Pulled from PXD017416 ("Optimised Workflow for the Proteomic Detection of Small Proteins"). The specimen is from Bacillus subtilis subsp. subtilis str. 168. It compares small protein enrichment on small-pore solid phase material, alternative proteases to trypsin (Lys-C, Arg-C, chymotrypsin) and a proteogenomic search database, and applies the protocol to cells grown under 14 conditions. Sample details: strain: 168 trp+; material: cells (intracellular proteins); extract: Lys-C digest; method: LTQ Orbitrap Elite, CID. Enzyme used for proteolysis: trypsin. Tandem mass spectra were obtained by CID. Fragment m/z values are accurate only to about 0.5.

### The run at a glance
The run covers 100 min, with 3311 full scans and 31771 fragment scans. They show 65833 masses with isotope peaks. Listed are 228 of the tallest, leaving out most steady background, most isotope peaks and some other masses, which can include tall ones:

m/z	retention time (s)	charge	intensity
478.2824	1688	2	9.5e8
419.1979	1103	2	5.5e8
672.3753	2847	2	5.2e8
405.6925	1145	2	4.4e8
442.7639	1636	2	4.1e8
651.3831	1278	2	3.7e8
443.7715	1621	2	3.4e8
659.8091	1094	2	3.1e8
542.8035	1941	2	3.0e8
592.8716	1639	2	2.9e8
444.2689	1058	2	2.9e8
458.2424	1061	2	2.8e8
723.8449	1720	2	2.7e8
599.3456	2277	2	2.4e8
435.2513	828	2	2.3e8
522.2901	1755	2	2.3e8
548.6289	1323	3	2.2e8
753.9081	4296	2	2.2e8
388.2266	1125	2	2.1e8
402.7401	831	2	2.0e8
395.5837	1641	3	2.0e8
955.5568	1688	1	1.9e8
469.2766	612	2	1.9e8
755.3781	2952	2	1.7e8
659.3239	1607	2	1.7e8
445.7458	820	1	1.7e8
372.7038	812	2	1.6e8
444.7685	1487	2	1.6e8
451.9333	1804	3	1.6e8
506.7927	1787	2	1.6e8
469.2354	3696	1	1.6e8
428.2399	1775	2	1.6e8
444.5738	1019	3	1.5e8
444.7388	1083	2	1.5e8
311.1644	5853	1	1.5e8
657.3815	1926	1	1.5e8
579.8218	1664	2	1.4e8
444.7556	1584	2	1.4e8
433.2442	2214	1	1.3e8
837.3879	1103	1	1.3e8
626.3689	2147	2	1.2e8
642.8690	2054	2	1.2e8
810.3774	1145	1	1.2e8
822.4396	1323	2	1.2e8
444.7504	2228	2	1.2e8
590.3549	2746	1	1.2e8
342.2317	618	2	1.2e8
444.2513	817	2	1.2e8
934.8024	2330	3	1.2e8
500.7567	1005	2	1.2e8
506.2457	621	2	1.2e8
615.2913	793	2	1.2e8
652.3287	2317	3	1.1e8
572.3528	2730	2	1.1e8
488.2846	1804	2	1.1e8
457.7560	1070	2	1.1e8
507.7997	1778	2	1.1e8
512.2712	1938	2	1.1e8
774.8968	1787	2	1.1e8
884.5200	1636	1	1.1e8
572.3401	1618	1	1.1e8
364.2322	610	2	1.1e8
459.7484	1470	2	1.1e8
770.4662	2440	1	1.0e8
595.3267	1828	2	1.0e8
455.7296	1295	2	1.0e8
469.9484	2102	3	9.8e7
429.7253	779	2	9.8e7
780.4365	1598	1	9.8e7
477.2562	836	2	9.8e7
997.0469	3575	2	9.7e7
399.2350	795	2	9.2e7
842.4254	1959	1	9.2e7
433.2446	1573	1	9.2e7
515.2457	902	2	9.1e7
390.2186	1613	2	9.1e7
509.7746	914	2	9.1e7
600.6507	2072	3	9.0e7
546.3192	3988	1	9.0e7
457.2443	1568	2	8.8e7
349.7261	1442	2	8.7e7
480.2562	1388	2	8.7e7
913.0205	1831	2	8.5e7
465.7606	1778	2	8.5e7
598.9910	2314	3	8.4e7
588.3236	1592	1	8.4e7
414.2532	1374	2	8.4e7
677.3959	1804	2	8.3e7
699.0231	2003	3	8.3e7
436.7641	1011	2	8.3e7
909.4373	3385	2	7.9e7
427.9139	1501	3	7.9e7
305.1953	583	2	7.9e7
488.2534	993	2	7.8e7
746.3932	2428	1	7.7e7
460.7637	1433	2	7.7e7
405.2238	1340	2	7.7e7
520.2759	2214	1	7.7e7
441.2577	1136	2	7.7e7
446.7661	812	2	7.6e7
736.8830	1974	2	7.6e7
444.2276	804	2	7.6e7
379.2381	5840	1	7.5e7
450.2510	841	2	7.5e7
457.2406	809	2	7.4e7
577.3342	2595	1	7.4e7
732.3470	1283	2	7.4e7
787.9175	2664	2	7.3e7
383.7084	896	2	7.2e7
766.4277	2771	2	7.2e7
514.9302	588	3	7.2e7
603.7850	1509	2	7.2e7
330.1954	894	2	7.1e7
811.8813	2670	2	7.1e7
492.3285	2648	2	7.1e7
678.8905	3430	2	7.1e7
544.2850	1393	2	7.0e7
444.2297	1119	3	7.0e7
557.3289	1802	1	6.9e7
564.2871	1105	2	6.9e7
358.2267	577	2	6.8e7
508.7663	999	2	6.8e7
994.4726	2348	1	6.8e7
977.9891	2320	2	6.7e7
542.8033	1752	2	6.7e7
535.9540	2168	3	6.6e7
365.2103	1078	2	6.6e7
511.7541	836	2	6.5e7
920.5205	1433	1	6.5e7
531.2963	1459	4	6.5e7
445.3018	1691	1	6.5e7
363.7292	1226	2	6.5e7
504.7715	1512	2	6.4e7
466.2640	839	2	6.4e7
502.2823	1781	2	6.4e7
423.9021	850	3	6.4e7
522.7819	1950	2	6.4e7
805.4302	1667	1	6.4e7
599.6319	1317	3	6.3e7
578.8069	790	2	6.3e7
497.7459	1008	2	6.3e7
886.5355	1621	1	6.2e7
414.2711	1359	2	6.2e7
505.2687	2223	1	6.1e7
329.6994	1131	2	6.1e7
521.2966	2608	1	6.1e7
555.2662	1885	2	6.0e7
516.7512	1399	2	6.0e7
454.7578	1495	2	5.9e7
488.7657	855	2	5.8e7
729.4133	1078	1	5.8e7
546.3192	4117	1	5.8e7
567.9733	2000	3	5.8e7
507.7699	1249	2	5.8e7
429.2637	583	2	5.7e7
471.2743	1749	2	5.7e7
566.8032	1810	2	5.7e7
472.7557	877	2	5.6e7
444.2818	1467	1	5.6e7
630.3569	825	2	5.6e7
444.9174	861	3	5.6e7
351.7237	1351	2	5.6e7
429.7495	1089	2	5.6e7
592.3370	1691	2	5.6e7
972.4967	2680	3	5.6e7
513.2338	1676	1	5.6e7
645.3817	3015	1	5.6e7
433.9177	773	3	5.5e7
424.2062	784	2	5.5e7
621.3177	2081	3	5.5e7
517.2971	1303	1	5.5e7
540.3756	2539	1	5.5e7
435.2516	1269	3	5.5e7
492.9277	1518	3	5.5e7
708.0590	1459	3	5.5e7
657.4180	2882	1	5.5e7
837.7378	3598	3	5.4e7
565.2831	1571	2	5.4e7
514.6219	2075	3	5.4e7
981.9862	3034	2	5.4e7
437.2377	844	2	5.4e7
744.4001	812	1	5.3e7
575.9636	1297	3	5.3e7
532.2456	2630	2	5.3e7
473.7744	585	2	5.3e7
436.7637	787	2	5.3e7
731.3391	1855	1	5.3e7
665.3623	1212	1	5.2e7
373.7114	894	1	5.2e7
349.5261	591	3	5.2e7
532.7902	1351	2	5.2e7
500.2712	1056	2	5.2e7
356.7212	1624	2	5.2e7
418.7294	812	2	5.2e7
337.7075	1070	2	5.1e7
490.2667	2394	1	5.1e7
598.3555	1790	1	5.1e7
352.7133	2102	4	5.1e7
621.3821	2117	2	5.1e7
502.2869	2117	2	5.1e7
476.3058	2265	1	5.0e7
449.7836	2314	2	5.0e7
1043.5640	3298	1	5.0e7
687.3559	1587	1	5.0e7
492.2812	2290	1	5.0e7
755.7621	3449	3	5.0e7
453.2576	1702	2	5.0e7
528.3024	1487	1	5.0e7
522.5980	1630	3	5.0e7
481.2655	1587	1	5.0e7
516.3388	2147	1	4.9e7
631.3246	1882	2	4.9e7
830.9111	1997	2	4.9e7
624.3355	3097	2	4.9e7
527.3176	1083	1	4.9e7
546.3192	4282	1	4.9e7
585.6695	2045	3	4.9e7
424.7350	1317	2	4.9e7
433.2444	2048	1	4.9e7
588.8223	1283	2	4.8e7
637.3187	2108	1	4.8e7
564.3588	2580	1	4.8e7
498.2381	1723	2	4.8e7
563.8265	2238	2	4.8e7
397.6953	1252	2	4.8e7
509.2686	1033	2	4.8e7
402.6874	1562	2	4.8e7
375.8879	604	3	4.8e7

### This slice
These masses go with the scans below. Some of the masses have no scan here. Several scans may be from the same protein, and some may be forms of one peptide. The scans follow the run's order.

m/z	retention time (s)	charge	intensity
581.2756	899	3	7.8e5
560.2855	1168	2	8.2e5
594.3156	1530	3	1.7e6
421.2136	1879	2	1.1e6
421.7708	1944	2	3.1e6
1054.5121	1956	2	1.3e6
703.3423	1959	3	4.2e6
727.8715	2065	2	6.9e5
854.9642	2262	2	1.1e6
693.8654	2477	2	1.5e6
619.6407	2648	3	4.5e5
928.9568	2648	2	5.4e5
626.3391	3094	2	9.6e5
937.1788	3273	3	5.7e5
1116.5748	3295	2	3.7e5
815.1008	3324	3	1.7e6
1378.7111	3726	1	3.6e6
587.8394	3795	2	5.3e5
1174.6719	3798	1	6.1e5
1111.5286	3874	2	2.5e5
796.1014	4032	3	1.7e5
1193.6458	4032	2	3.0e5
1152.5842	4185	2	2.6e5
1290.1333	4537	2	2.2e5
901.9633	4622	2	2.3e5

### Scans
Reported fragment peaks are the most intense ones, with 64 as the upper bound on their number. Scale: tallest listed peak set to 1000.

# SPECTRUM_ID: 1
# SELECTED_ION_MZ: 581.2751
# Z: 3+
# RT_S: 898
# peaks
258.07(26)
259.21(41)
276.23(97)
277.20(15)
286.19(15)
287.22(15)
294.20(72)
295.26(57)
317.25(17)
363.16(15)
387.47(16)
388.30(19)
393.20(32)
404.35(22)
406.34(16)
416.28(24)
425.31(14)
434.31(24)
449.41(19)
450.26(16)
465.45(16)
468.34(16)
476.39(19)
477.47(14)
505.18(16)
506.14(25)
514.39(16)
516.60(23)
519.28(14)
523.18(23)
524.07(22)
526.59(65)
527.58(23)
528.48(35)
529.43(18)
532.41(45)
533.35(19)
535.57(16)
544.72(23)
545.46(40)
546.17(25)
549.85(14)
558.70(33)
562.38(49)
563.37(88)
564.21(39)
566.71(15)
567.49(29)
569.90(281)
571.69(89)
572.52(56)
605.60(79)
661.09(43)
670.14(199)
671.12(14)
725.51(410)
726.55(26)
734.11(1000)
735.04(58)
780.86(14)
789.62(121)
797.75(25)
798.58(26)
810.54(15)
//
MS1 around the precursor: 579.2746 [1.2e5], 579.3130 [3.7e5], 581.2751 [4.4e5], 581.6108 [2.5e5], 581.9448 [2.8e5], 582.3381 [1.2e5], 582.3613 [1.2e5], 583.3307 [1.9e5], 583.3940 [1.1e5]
Match: FQQEAQAEYDQTRK
Estimated confidence: 0.99
Could also be: n/a
From: Peptide chain release factor 1 (prfA, P45872)
Labelled peaks: 569.90 y9++, 734.11 y12++, 276.23 b2, 670.14 y11++ or b11++

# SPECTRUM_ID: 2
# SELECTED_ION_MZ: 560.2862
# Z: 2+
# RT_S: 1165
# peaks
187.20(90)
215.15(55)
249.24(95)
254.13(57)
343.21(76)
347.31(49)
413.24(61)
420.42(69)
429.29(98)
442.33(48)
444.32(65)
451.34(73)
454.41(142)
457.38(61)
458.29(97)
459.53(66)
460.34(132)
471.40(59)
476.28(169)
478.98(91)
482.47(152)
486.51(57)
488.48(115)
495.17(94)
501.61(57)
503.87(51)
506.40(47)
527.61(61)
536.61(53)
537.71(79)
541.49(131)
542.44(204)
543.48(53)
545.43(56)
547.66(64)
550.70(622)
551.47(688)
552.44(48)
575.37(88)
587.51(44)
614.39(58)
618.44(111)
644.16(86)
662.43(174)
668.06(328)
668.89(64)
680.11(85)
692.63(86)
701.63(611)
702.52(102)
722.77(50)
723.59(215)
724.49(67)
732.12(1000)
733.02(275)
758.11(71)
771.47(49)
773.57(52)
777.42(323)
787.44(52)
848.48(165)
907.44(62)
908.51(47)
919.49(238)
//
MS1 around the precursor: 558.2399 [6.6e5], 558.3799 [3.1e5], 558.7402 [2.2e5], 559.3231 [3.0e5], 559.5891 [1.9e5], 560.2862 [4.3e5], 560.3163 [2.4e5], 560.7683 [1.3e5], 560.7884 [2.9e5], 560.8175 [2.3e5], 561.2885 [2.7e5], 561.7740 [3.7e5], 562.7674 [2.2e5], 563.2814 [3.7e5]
Match: LSAADSVETAR
Estimated confidence: 0.99
Could also be: n/a
From: Formate-dependent phosphoribosylglycinamide formyltransferase (purT, P39771)
Labelled peaks: 347.31 y3, 476.28 y4, 575.37 y5, 662.43 y6, 777.42 y7, 848.48 y8, 919.49 y9, 460.34 y9++, 503.87 y10++, 343.21 b4, 458.29 b5, 545.43 b6, 254.13 b3-H2O, 551.47 p-H2O++

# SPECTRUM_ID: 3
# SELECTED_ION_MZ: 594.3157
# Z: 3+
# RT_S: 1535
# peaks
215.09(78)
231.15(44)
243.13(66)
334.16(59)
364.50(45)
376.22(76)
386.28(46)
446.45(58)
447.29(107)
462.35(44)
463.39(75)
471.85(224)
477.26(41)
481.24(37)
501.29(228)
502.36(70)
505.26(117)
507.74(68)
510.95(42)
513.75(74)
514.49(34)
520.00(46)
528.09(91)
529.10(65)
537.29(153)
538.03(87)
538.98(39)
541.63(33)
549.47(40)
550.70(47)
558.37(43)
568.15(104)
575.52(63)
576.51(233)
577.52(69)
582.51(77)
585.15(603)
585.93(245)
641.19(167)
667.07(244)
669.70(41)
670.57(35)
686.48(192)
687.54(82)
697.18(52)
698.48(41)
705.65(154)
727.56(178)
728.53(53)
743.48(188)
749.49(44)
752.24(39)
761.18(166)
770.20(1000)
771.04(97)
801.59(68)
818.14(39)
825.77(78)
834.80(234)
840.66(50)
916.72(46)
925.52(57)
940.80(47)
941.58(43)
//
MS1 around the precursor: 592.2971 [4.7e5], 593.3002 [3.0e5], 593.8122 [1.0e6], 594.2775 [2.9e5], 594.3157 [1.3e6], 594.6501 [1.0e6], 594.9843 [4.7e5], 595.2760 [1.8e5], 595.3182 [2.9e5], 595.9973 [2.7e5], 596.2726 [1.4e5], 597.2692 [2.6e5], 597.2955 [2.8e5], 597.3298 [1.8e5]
Match: LEEEGFHVIPNARAAK
Estimated confidence: 0.99
Could also be: n/a
From: Formate-dependent phosphoribosylglycinamide formyltransferase (purT, P39771)
Labelled peaks: 727.56 y7, 840.66 y8, 641.19 y12++, 705.65 y13++, 770.20 y14++, 834.80 y15++, 243.13 b2, 501.29 b4, 558.37 b5, 528.09 b9++, 576.51 b10++, 818.14 b15++, 761.18 y14-H2O++, 502.36 b4 13C, 728.53 y7 13C

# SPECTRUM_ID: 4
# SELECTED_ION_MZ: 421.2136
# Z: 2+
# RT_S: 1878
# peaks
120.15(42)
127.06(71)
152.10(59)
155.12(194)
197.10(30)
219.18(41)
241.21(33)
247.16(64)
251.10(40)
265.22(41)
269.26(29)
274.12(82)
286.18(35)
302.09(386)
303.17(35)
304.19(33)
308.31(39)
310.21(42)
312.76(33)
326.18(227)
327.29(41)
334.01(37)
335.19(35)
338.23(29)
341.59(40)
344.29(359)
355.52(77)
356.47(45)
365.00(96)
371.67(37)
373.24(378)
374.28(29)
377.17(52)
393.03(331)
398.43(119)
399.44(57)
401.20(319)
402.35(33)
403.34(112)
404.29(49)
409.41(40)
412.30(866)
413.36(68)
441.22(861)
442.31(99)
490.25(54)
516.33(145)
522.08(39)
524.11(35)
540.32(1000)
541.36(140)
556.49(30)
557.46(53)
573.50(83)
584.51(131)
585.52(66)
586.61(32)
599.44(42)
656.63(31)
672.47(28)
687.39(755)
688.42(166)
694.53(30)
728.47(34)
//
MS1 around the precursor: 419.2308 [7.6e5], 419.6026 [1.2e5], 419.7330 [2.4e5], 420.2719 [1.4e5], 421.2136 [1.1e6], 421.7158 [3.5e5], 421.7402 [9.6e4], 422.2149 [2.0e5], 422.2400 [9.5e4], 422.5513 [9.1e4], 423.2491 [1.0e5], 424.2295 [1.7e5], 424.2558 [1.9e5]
Match: GPFVDGHL
Estimated confidence: 0.99
Could also be: n/a
From: Small ribosomal subunit protein uS19 (rpsS, P21476)
Labelled peaks: 269.26 y2, 326.18 y3, 441.22 y4, 540.32 y5, 687.39 y6, 344.29 y6++, 393.03 y7++, 155.12 b2, 302.09 b3, 401.20 b4, 516.33 b5, 127.06 a2, 274.12 a3, 412.30 p-H2O++, 120.15 immonium F, 402.35 b4 13C, 442.31 y4 13C, 541.36 y5 13C, 688.42 y6 13C

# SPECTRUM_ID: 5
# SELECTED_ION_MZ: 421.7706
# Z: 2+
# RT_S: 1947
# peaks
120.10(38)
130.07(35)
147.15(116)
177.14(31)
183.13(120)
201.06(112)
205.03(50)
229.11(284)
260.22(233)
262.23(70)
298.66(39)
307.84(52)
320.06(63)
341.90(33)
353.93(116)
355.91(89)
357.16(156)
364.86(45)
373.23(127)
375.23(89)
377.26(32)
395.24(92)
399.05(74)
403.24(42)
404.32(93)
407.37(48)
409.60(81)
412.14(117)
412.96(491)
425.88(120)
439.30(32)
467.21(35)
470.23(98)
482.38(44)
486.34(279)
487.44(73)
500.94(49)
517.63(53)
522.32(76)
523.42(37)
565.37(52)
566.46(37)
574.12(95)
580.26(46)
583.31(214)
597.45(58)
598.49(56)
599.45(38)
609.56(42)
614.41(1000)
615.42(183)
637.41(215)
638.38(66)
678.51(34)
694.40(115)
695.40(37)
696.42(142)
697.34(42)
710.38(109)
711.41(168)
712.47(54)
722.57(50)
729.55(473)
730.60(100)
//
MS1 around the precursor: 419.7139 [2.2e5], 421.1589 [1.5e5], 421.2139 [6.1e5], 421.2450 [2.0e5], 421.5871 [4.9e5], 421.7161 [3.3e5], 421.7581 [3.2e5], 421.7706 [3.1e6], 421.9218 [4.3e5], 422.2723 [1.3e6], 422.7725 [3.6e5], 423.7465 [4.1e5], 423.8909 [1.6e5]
Match: LDQLILK
Estimated confidence: 0.99
Could also be: n/a
From: Formate-dependent phosphoribosylglycinamide formyltransferase (purT, P39771)
Labelled peaks: 147.15 y1, 260.22 y2, 373.23 y3, 486.34 y4, 614.41 y5, 729.55 y6, 229.11 b2, 357.16 b3, 470.23 b4, 583.31 b5, 696.42 b6, 130.07 y1-NH3, 597.45 y5-NH3, 711.41 y6-H2O, 565.37 b5-H2O, 201.06 a2, 412.96 p-H2O++, 487.44 y4 13C, 615.42 y5 13C, 697.34 b6 13C, 730.60 y6 13C

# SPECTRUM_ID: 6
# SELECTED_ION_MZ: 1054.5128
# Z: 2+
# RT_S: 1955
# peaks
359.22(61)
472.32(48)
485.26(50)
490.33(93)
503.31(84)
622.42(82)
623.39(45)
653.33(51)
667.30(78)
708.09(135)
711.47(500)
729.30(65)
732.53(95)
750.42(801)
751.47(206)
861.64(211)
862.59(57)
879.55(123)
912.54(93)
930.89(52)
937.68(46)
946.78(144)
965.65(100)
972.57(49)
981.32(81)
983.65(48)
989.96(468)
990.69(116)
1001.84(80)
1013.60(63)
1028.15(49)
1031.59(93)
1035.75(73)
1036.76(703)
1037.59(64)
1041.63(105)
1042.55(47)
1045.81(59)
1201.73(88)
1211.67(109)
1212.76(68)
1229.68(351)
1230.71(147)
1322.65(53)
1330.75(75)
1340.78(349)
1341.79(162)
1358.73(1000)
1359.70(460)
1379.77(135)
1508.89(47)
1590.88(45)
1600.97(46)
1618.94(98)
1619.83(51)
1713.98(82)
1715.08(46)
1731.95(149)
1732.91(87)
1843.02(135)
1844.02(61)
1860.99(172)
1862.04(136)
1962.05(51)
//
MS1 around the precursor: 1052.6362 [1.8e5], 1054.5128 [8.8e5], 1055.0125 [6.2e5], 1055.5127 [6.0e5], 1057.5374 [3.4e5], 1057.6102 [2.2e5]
Match: ESGIGREGGSEGIEPYLETK
Estimated confidence: 0.99
Could also be: n/a
From: Succinate-semialdehyde dehydrogenase [NADP(+)] (gabD, P94428)
Labelled peaks: 490.33 y4, 750.42 y6, 879.55 y7, 1322.65 y12, 1379.77 y13, 1508.89 y14, 861.64 y16++, 946.78 y18++, 989.96 y19++, 1229.68 b13, 1358.73 b14, 1618.94 b16, 1731.95 b17, 1860.99 b18, 472.32 y4-H2O, 732.53 y6-H2O, 937.68 y18-H2O++, 711.47 b7-H2O, 912.54 b10-H2O, 1041.63 b11-H2O, 1211.67 b13-H2O, 1340.78 b14-H2O, 1713.98 b17-H2O, 1843.02 b18-H2O, 1201.73 a13, 1330.75 a14, 1590.88 a16, 1031.59 y9-H2O or a11, 1045.81 p-H2O++, 751.47 y6 13C, 1230.71 b13 13C, 1341.79 b14-H2O 13C, 1359.70 b14 13C, 1619.83 b16 13C, 1715.08 b17-H2O 13C, 1732.91 b17 13C, 1862.04 b18 13C

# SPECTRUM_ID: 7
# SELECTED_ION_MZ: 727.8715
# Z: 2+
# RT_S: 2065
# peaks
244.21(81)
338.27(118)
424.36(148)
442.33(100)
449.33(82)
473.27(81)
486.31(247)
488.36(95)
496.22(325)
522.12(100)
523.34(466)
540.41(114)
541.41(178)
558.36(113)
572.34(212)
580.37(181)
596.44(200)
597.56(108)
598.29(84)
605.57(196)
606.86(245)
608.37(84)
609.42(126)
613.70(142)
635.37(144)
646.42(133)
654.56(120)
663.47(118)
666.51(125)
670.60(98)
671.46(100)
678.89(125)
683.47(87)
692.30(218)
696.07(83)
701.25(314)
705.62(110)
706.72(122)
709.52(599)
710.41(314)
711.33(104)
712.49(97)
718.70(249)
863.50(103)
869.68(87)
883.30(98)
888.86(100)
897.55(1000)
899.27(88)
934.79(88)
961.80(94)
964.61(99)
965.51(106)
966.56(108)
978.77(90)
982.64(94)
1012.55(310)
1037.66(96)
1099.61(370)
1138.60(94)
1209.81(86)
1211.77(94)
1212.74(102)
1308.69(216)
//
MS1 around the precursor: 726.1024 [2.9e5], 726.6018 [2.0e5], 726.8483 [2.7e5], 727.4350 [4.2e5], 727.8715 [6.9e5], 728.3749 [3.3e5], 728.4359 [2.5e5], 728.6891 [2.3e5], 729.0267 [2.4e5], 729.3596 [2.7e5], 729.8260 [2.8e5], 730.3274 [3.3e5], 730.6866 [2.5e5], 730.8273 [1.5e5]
Match: ELLSDPEVVNDPK
Estimated confidence: 0.99
Could also be: n/a
From: Peptide chain release factor 1 (prfA, P45872)
Labelled peaks: 244.21 y2, 473.27 y4, 572.34 y5, 671.46 y6, 897.55 y8, 449.33 y8++, 1012.55 y9, 1099.61 y10, 1212.74 y11, 606.86 y11++, 663.47 y12++, 558.36 b5, 982.64 b9, 1211.77 b11, 1308.69 b12, 338.27 b3-H2O, 540.41 b5-H2O, 964.61 b9-H2O

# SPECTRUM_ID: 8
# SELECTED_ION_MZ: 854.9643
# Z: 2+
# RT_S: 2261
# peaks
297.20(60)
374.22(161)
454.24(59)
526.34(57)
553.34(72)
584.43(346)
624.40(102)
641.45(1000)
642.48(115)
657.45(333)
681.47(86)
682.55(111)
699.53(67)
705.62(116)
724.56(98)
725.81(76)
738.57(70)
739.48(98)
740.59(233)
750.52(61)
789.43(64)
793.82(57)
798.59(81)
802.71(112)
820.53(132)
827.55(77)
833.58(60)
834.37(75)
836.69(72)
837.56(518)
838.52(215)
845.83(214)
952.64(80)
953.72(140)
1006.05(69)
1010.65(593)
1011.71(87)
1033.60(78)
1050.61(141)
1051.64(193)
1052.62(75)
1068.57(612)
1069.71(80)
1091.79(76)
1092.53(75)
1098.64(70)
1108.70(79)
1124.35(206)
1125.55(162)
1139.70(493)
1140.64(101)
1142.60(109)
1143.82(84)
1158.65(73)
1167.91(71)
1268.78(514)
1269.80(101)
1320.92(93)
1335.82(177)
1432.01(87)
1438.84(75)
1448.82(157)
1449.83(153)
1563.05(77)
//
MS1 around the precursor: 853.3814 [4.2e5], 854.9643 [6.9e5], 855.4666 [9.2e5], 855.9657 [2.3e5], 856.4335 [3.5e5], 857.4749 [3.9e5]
Match: VGNGLEEGVNVGPIINK
Estimated confidence: 0.99
Could also be: n/a
From: Succinate-semialdehyde dehydrogenase [NADP(+)] (gabD, P94428)
Labelled peaks: 374.22 y3, 584.43 y5, 641.45 y6, 740.59 y7, 953.72 y9, 1010.65 y10, 1139.70 y11, 1268.78 y12, 1438.84 y14, 699.53 b7, 1068.57 b11, 1335.82 b14, 1448.82 b15, 1563.05 b16, 624.40 y6-NH3, 553.34 b6-NH3, 681.47 b7-H2O, 1050.61 b11-H2O, 1051.64 b11-NH3, 1108.70 b12-NH3, 827.55 a9, 682.55 y13-H2O++ or b7-NH3, 837.56 y8-NH3 or b9-H2O, 845.83 p-H2O++, 642.48 y6 13C, 1011.71 y10 13C, 1052.62 b11-NH3 13C, 1069.71 b11 13C, 1140.64 y11 13C, 1269.80 y12 13C, 1449.83 b15 13C

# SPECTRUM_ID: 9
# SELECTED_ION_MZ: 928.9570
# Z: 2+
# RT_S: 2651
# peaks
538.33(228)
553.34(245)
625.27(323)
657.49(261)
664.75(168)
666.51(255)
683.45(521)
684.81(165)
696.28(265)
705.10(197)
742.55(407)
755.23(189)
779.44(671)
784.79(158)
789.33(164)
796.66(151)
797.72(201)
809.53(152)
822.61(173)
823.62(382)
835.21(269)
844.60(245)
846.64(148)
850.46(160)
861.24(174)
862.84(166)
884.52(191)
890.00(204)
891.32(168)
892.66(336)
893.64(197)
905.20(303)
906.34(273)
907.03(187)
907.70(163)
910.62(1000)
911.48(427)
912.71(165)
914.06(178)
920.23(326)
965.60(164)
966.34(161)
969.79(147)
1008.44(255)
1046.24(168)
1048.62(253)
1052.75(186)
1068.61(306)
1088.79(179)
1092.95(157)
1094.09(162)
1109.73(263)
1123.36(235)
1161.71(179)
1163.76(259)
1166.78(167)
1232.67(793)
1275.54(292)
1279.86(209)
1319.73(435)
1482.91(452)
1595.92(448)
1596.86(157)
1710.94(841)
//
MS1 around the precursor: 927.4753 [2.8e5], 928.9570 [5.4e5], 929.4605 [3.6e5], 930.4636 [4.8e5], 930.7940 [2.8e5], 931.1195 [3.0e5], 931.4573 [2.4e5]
Match: STMQ(+0.98)ELNSRLASYLDK
Estimated confidence: 0.95
Could also be: n/a
From: Keratin, type I cytoskeletal 9 (KRT9, P35527, Homo sapiens) (or a close relative), a common contaminant
Labelled peaks: 538.33 y4, 625.27 y5, 809.53 y7, 965.60 y8, 1052.75 y9, 1166.78 y10, 1279.86 y11, 705.10 y12++, 835.21 y14++, 892.66 b8, 1048.62 b9, 1161.71 b10, 1232.67 b11, 1319.73 b12, 1482.91 b13, 1595.92 b14, 1710.94 b15, 920.23 p-H2O++, 893.64 b8 13C, 1596.86 b14 13C

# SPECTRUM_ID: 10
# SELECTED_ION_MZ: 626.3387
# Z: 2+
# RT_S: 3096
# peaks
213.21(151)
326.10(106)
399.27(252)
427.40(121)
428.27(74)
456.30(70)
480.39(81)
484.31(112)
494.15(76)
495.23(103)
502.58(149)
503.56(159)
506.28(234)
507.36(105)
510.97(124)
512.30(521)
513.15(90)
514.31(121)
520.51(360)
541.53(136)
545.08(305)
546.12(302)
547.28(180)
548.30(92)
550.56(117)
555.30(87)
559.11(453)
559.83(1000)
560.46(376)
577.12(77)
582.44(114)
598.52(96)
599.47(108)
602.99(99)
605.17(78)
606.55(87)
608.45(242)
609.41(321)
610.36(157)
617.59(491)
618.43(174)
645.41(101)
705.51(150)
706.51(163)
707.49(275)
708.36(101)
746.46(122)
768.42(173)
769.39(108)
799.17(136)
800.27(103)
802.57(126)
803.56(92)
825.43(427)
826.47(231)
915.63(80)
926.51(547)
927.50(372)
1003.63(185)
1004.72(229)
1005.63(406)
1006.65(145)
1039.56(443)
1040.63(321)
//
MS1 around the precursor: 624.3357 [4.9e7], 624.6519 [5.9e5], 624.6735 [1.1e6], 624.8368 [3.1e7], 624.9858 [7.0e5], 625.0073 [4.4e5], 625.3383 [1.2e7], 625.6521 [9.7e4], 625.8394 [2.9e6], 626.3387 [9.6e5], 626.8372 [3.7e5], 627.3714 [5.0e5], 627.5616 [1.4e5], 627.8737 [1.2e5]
Match: VLITGFDPFDK
Estimated confidence: 0.90
Could also be: n/a
From: Pyrrolidone-carboxylate peptidase (pcp, P28618)
Labelled peaks: 506.28 y4, 768.42 y6, 825.43 y7, 926.51 y8, 1039.56 y9, 520.51 y9++, 577.12 y10++, 213.21 b2, 427.40 b4, 484.31 b5, 746.46 b7, 399.27 a4, 456.30 a5, 617.59 p-H2O++, 507.36 y4 13C, 769.39 y6 13C, 826.47 y7 13C, 927.50 y8 13C, 1040.63 y9 13C

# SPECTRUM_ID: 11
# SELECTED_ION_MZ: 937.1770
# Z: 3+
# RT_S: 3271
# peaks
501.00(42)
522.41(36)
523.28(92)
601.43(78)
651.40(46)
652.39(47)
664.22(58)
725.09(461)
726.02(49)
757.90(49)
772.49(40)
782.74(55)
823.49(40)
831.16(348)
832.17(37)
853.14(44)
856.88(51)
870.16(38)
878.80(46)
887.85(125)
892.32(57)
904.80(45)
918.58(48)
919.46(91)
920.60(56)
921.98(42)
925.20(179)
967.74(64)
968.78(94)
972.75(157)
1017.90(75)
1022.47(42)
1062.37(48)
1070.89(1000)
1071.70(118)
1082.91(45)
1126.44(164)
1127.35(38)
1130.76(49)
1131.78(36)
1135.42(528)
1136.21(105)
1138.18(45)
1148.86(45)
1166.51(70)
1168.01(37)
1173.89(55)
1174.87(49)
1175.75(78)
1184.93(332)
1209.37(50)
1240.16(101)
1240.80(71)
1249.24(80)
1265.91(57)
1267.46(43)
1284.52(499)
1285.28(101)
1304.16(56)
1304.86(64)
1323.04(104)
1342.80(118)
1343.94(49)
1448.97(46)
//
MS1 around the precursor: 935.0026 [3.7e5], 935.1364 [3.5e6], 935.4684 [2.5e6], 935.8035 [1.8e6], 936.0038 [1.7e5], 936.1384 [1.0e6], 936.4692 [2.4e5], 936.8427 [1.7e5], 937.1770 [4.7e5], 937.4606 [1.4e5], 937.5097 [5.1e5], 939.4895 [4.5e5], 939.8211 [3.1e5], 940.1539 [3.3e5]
Match: QIAQVEPVGLLPN(+0.98)GLYDQRDLLIDK at M+1
Estimated confidence: 0.75
Could also be: QIAQVEPVGLLPN(+0.98)GLYDQ(+0.98)RDLLIDK [0.10]
Deamidation and a 13C precursor both add about 1 Da.
From: Flagellar hook-associated protein 1 (flgK, P39810)
Labelled peaks (top candidate): 601.43 y5, 1448.97 y12, 725.09 y12++, 831.16 y14++, 887.85 y15++, 972.75 y17++, 1070.89 y19++, 1135.42 y20++, 1184.93 y21++, 1284.52 y23++, 1148.86 b11, 968.78 b18++, 523.28 b5-NH3, 651.40 b6-H2O, 652.39 b6-NH3, 1342.80 b13-H2O, 1126.44 y20-H2O++ or y20-NH3++, 1240.16 y22-NH3++ or y22-H2O++, 1343.94 b13-H2O 13C

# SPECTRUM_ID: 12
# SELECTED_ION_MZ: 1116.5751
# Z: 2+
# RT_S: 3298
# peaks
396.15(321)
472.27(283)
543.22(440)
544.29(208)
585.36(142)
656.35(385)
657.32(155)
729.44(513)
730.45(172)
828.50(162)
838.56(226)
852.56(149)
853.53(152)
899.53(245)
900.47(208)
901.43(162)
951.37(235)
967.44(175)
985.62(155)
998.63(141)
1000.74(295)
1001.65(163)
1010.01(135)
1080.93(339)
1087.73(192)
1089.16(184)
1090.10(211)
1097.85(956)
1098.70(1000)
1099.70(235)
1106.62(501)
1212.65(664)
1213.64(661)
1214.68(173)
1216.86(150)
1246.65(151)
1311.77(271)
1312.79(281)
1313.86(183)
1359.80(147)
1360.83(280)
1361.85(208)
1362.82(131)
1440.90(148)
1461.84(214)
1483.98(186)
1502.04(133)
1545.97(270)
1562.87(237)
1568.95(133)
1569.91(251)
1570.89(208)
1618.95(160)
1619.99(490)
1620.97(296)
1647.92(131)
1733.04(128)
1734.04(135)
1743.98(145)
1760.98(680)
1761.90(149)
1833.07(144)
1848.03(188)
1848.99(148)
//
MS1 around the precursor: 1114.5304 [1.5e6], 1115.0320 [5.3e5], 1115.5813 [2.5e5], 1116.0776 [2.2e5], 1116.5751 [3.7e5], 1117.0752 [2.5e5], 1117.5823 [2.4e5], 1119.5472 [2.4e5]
Match: GGKDETVETVENFLQIPIDK
Estimated confidence: 0.90
Could also be: n/a
From: Polyisoprenyl-teichoic acid--peptidoglycan teichoic acid transferase TagV (tagV, P96499)
Labelled peaks: 472.27 y4, 585.36 y5, 1087.73 y9, 1216.86 y10, 1545.97 y13, 1647.92 b15, 1760.98 b16, 899.53 b9-H2O, 998.63 b10-H2O, 1743.98 b16-NH3, 1761.90 b16 13C

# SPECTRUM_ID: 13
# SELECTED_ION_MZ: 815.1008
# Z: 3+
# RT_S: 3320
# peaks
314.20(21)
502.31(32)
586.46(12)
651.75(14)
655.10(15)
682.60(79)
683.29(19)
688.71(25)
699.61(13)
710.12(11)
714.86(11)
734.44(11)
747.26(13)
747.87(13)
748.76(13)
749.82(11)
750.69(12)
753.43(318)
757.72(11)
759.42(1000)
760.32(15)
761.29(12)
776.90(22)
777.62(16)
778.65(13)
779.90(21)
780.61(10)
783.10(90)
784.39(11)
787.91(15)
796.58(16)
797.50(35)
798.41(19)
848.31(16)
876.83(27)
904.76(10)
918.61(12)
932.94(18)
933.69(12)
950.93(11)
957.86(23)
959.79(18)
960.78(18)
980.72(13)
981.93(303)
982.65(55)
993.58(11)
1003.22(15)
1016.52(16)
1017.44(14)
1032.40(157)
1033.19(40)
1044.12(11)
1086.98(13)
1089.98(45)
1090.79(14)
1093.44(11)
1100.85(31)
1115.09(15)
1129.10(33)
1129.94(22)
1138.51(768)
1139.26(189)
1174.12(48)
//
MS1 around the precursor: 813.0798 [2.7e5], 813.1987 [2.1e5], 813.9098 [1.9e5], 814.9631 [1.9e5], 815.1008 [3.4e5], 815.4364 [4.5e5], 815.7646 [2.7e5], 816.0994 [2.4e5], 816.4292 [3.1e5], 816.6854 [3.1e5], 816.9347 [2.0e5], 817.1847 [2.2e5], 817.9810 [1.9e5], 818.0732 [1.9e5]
Match: PAPDTPLSAYELARLAYEAGIPK
Estimated confidence: 0.99
Could also be: n/a
From: Succinate-semialdehyde dehydrogenase [NADP(+)] (gabD, P94428)
Labelled peaks: 797.50 y14++, 876.83 y16++, 981.93 y18++, 1032.40 y19++, 688.71 y19+++, 1089.98 y20++, 1138.51 y21++, 759.42 y21+++, 783.10 y22+++, 1100.85 b21++, 1129.10 y21-H2O++, 753.43 y21-H2O+++ or y21-NH3+++

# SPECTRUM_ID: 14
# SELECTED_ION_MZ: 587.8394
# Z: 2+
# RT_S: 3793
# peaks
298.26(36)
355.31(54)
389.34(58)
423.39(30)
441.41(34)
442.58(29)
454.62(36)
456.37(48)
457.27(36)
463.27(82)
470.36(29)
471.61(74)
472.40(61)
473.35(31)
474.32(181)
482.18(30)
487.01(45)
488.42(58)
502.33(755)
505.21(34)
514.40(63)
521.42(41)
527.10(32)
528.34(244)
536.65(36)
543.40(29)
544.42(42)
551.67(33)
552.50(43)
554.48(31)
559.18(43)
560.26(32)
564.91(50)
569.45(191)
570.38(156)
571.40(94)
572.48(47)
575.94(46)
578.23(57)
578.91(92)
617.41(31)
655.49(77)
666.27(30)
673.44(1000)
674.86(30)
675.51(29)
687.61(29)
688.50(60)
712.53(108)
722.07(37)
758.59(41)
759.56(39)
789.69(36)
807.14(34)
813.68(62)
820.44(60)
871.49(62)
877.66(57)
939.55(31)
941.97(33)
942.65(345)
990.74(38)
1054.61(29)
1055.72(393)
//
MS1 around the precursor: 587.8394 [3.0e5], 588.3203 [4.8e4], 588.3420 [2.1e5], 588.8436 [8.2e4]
Match: AILGFPITEIT
Estimated confidence: 0.99
Could also be: n/a
From: Formate-dependent phosphoribosylglycinamide formyltransferase (purT, P39771)
Labelled peaks: 463.27 y4, 673.44 y6, 820.44 y7, 298.26 b3, 355.31 b4, 502.33 b5, 712.53 b7, 813.68 b8, 942.65 b9, 1055.72 b10, 655.49 y6-H2O, 474.32 a5, 578.91 p-H2O++

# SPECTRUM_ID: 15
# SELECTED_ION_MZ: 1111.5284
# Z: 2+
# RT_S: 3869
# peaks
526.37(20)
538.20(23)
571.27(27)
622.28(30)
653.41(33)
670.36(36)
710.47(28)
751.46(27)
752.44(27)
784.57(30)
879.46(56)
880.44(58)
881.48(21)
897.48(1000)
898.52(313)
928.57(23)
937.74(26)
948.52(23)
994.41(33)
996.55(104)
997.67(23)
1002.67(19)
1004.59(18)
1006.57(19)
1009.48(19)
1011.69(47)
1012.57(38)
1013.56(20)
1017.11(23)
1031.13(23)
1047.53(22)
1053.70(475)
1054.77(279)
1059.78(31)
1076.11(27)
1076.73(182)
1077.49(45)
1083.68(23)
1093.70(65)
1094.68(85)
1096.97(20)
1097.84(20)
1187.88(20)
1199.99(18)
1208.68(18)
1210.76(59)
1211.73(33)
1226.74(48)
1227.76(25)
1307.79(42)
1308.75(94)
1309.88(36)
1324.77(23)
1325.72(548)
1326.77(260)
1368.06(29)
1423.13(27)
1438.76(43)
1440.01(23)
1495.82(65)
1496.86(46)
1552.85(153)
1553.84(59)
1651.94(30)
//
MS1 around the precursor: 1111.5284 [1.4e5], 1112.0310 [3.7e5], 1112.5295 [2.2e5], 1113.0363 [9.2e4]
Match: DVINEVGGIDVDVPFDFDEK
Estimated confidence: 0.99
Could also be: n/a
From: Polyisoprenyl-teichoic acid--peptidoglycan teichoic acid transferase TagV (tagV, P96499)
Labelled peaks: 538.20 y4, 996.55 y8, 1210.76 y10, 1438.76 y12, 1495.82 y13, 1651.94 y15, 571.27 b5, 670.36 b6, 784.57 b8, 1226.74 b12, 710.47 b7-NH3, 994.41 b10-H2O, 1208.68 b12-H2O, 1308.75 b13-NH3, 1083.68 a11, 897.48 y7 or b9, 1094.68 b11-NH3 or y9-NH3, 1325.72 y11 or b13, 1552.85 y14 or b15-NH3, 997.67 y8 13C, 1211.73 y10 13C, 1227.76 b12 13C, 1309.88 b13-NH3 13C, 1496.86 y13 13C

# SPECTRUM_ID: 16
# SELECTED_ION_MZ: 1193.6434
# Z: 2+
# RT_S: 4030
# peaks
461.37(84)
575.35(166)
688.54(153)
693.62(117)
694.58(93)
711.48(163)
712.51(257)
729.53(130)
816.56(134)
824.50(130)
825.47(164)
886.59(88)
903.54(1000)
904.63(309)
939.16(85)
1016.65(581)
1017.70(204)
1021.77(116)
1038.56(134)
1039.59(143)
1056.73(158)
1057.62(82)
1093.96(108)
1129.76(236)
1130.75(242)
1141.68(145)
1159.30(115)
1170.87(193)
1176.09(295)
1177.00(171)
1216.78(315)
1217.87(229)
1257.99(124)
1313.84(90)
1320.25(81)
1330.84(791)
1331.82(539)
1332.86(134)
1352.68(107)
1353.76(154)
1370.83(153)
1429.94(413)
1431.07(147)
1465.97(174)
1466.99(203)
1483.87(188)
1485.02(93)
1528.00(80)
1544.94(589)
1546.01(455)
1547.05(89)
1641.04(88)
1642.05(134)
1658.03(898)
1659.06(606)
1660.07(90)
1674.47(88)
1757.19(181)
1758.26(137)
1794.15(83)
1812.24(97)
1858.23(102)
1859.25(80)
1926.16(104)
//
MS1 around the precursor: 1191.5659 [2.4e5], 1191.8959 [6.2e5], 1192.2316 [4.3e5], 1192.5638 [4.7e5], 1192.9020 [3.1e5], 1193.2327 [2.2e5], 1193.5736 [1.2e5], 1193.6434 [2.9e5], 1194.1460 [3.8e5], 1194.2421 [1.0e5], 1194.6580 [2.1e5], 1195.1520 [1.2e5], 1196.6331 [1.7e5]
Match: AELNTTVLDVNSLLSQLNSLNK
Estimated confidence: 0.99
Could also be: n/a
From: Flagellar hook-associated protein 1 (flgK, P39810)
Labelled peaks: 461.37 y4, 575.35 y5, 688.54 y6, 816.56 y7, 903.54 y8, 1016.65 y9, 1129.76 y10, 1216.78 y11, 1330.84 y12, 1429.94 y13, 1544.94 y14, 1658.03 y15, 1757.19 y16, 1858.23 y17, 1093.96 y20++, 729.53 b7, 1056.73 b10, 1370.83 b13, 1483.87 b14, 1926.16 b18, 886.59 y8-NH3, 1313.84 y12-NH3, 711.48 b7-H2O, 712.51 b7-NH3, 824.50 b8-H2O, 825.47 b8-NH3, 1038.56 b10-H2O, 1039.59 b10-NH3, 1353.76 b13-NH3, 1465.97 b14-H2O, 1794.15 b17-H2O, 904.63 y8 13C, 1017.70 y9 13C, 1057.62 b10 13C, 1217.87 y11 13C, 1331.82 y12 13C, 1431.07 y13 13C, 1485.02 b14 13C, 1546.01 y14 13C, 1659.06 y15 13C, 1758.26 y16 13C, 1859.25 y17 13C

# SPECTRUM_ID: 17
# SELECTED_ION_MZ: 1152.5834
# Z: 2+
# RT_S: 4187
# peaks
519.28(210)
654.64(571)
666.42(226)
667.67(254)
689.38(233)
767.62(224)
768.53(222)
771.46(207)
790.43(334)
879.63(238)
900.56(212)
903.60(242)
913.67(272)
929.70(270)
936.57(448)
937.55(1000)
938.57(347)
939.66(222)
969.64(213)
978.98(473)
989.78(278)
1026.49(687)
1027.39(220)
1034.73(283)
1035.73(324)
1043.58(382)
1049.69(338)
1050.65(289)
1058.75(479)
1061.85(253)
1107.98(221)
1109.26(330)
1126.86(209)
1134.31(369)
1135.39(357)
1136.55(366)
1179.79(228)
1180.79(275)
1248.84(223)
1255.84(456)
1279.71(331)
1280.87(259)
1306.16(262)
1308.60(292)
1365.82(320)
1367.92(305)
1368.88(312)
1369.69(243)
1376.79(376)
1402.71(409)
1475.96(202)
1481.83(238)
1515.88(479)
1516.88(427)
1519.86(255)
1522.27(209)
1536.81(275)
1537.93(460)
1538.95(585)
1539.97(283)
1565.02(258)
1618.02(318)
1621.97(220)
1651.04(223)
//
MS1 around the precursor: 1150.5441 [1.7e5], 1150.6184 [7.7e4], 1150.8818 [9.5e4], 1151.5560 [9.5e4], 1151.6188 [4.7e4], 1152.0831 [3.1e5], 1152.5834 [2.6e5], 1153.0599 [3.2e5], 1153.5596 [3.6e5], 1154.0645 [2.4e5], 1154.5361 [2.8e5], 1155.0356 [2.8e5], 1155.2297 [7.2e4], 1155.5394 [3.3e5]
Match: DVLQVVIGDGEEIGN(+0.98)VFTSSPK
Estimated confidence: 0.65
Could also be: n/a
From: Succinate-semialdehyde dehydrogenase [NADP(+)] (gabD, P94428), if the peptide is right
Labelled peaks: 519.28 y5, 666.42 y6, 937.55 y9, 1179.79 y11, 1308.60 y12, 1365.82 y13, 1537.93 y15, 1651.04 y16, 654.64 b6, 767.62 b7, 1367.92 b13, 1519.86 y15-H2O, 1621.97 b16-NH3, 938.57 y9 13C, 1368.88 b13 13C

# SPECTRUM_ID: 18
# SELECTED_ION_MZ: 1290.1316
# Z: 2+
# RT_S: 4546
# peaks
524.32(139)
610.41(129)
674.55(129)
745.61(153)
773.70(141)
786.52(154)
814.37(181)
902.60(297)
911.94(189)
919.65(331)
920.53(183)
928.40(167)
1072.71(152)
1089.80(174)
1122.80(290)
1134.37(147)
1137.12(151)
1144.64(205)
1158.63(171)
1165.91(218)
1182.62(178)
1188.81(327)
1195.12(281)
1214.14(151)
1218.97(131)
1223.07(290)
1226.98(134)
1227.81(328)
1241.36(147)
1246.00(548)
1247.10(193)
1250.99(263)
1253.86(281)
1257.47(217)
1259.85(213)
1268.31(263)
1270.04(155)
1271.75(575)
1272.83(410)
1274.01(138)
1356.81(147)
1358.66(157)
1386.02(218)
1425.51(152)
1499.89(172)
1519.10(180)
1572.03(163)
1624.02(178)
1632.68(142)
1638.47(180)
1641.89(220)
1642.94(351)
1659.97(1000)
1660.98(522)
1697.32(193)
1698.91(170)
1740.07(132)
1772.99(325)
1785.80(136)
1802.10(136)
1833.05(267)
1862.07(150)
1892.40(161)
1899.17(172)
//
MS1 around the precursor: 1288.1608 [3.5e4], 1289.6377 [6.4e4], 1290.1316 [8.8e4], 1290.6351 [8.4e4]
Match: not identified

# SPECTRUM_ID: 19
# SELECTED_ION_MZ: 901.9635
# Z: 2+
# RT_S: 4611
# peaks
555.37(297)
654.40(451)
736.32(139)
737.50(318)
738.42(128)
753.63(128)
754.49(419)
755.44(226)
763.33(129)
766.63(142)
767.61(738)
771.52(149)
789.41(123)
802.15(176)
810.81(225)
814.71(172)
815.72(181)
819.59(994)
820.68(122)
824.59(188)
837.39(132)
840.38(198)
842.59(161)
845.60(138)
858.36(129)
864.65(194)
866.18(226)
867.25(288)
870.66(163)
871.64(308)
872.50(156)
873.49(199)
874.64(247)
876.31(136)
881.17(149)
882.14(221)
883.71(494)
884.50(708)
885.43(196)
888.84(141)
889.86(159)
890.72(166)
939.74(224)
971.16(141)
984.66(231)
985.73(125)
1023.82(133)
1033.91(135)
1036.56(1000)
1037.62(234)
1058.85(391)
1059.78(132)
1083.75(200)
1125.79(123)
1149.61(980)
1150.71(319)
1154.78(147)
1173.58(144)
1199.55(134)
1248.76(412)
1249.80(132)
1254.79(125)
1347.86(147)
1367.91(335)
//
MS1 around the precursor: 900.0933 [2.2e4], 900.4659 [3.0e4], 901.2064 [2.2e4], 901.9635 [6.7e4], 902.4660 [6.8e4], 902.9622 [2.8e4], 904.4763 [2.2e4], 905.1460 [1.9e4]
Match: DVLQVVIGDGEEIGNVF
Estimated confidence: 0.99
Could also be: n/a
From: Succinate-semialdehyde dehydrogenase [NADP(+)] (gabD, P94428)
Labelled peaks: 864.65 y8, 1036.56 y10, 1149.61 y11, 1248.76 y12, 1347.86 y13, 555.37 b5, 654.40 b6, 767.61 b7, 824.59 b8, 939.74 b9, 1125.79 b11, 1254.79 b12, 1367.91 b13, 1037.62 y10 13C, 1150.71 y11 13C, 1249.80 y12 13C

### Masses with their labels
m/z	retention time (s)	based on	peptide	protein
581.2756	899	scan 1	FQQEAQAEYDQTRK	prfA
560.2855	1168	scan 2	LSAADSVETAR	purT
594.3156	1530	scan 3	LEEEGFHVIPNARAAK	purT
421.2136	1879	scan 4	GPFVDGHL	rpsS
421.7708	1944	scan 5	LDQLILK	purT
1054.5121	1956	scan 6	ESGIGREGGSEGIEPYLETK	gabD
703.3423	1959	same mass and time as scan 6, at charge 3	ESGIGREGGSEGIEPYLETK	gabD
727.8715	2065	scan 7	ELLSDPEVVNDPK	prfA
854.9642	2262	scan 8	VGNGLEEGVNVGPIINK	gabD
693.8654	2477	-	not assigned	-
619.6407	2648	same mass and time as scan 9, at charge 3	STMQ(+0.98)ELNSRLASYLDK	KRT9 of Homo sapiens (or a close relative), a contaminant
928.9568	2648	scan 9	STMQ(+0.98)ELNSRLASYLDK	KRT9 of Homo sapiens (or a close relative), a contaminant
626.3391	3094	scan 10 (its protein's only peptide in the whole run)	VLITGFDPFDK	pcp (rests on one peptide)
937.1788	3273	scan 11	QIAQVEPVGLLPN(+0.98)GLYDQRDLLIDK at M+1 (uncertain)	flgK
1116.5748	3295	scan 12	GGKDETVETVENFLQIPIDK	tagV
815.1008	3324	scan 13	PAPDTPLSAYELARLAYEAGIPK	gabD
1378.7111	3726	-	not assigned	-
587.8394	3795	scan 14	AILGFPITEIT	purT
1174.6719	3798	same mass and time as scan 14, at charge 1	AILGFPITEIT	purT
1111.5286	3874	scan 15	DVINEVGGIDVDVPFDFDEK	tagV
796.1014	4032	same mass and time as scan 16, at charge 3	AELNTTVLDVNSLLSQLNSLNK	flgK
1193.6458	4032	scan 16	AELNTTVLDVNSLLSQLNSLNK	flgK
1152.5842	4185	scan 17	DVLQVVIGDGEEIGN(+0.98)VFTSSPK (uncertain)	gabD, if the peptide is right
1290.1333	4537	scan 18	not assigned	-
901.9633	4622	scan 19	DVLQVVIGDGEEIGNVF	gabD

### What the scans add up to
- Scans 1 and 7: 2 peptides of Peptide chain release factor 1 (prfA, P45872). These scans cover residues 17-29 and 280-293 of its 356 residues.
- Scans 2, 3, 5 and 14: 4 peptides of Formate-dependent phosphoribosylglycinamide formyltransferase (purT, P39771). These scans cover residues 86-101, 298-308, 361-371 and 378-384 of its 384 residues.
- Scans 6, 8, 13 and 19: 4 peptides of Succinate-semialdehyde dehydrogenase [NADP(+)] (gabD, P94428). These scans cover residues 158-197, 295-311 and 437-456 of its 462 residues. Scan 17 may belong here too.
- Scans 11 and 16: 2 peptides of Flagellar hook-associated protein 1 (flgK, P39810). These scans cover residues 171-217 of its 507 residues.
- Scans 12 and 15: 2 peptides of Polyisoprenyl-teichoic acid--peptidoglycan teichoic acid transferase TagV (tagV, P96499). These scans cover residues 142-161 and 172-191 of its 391 residues.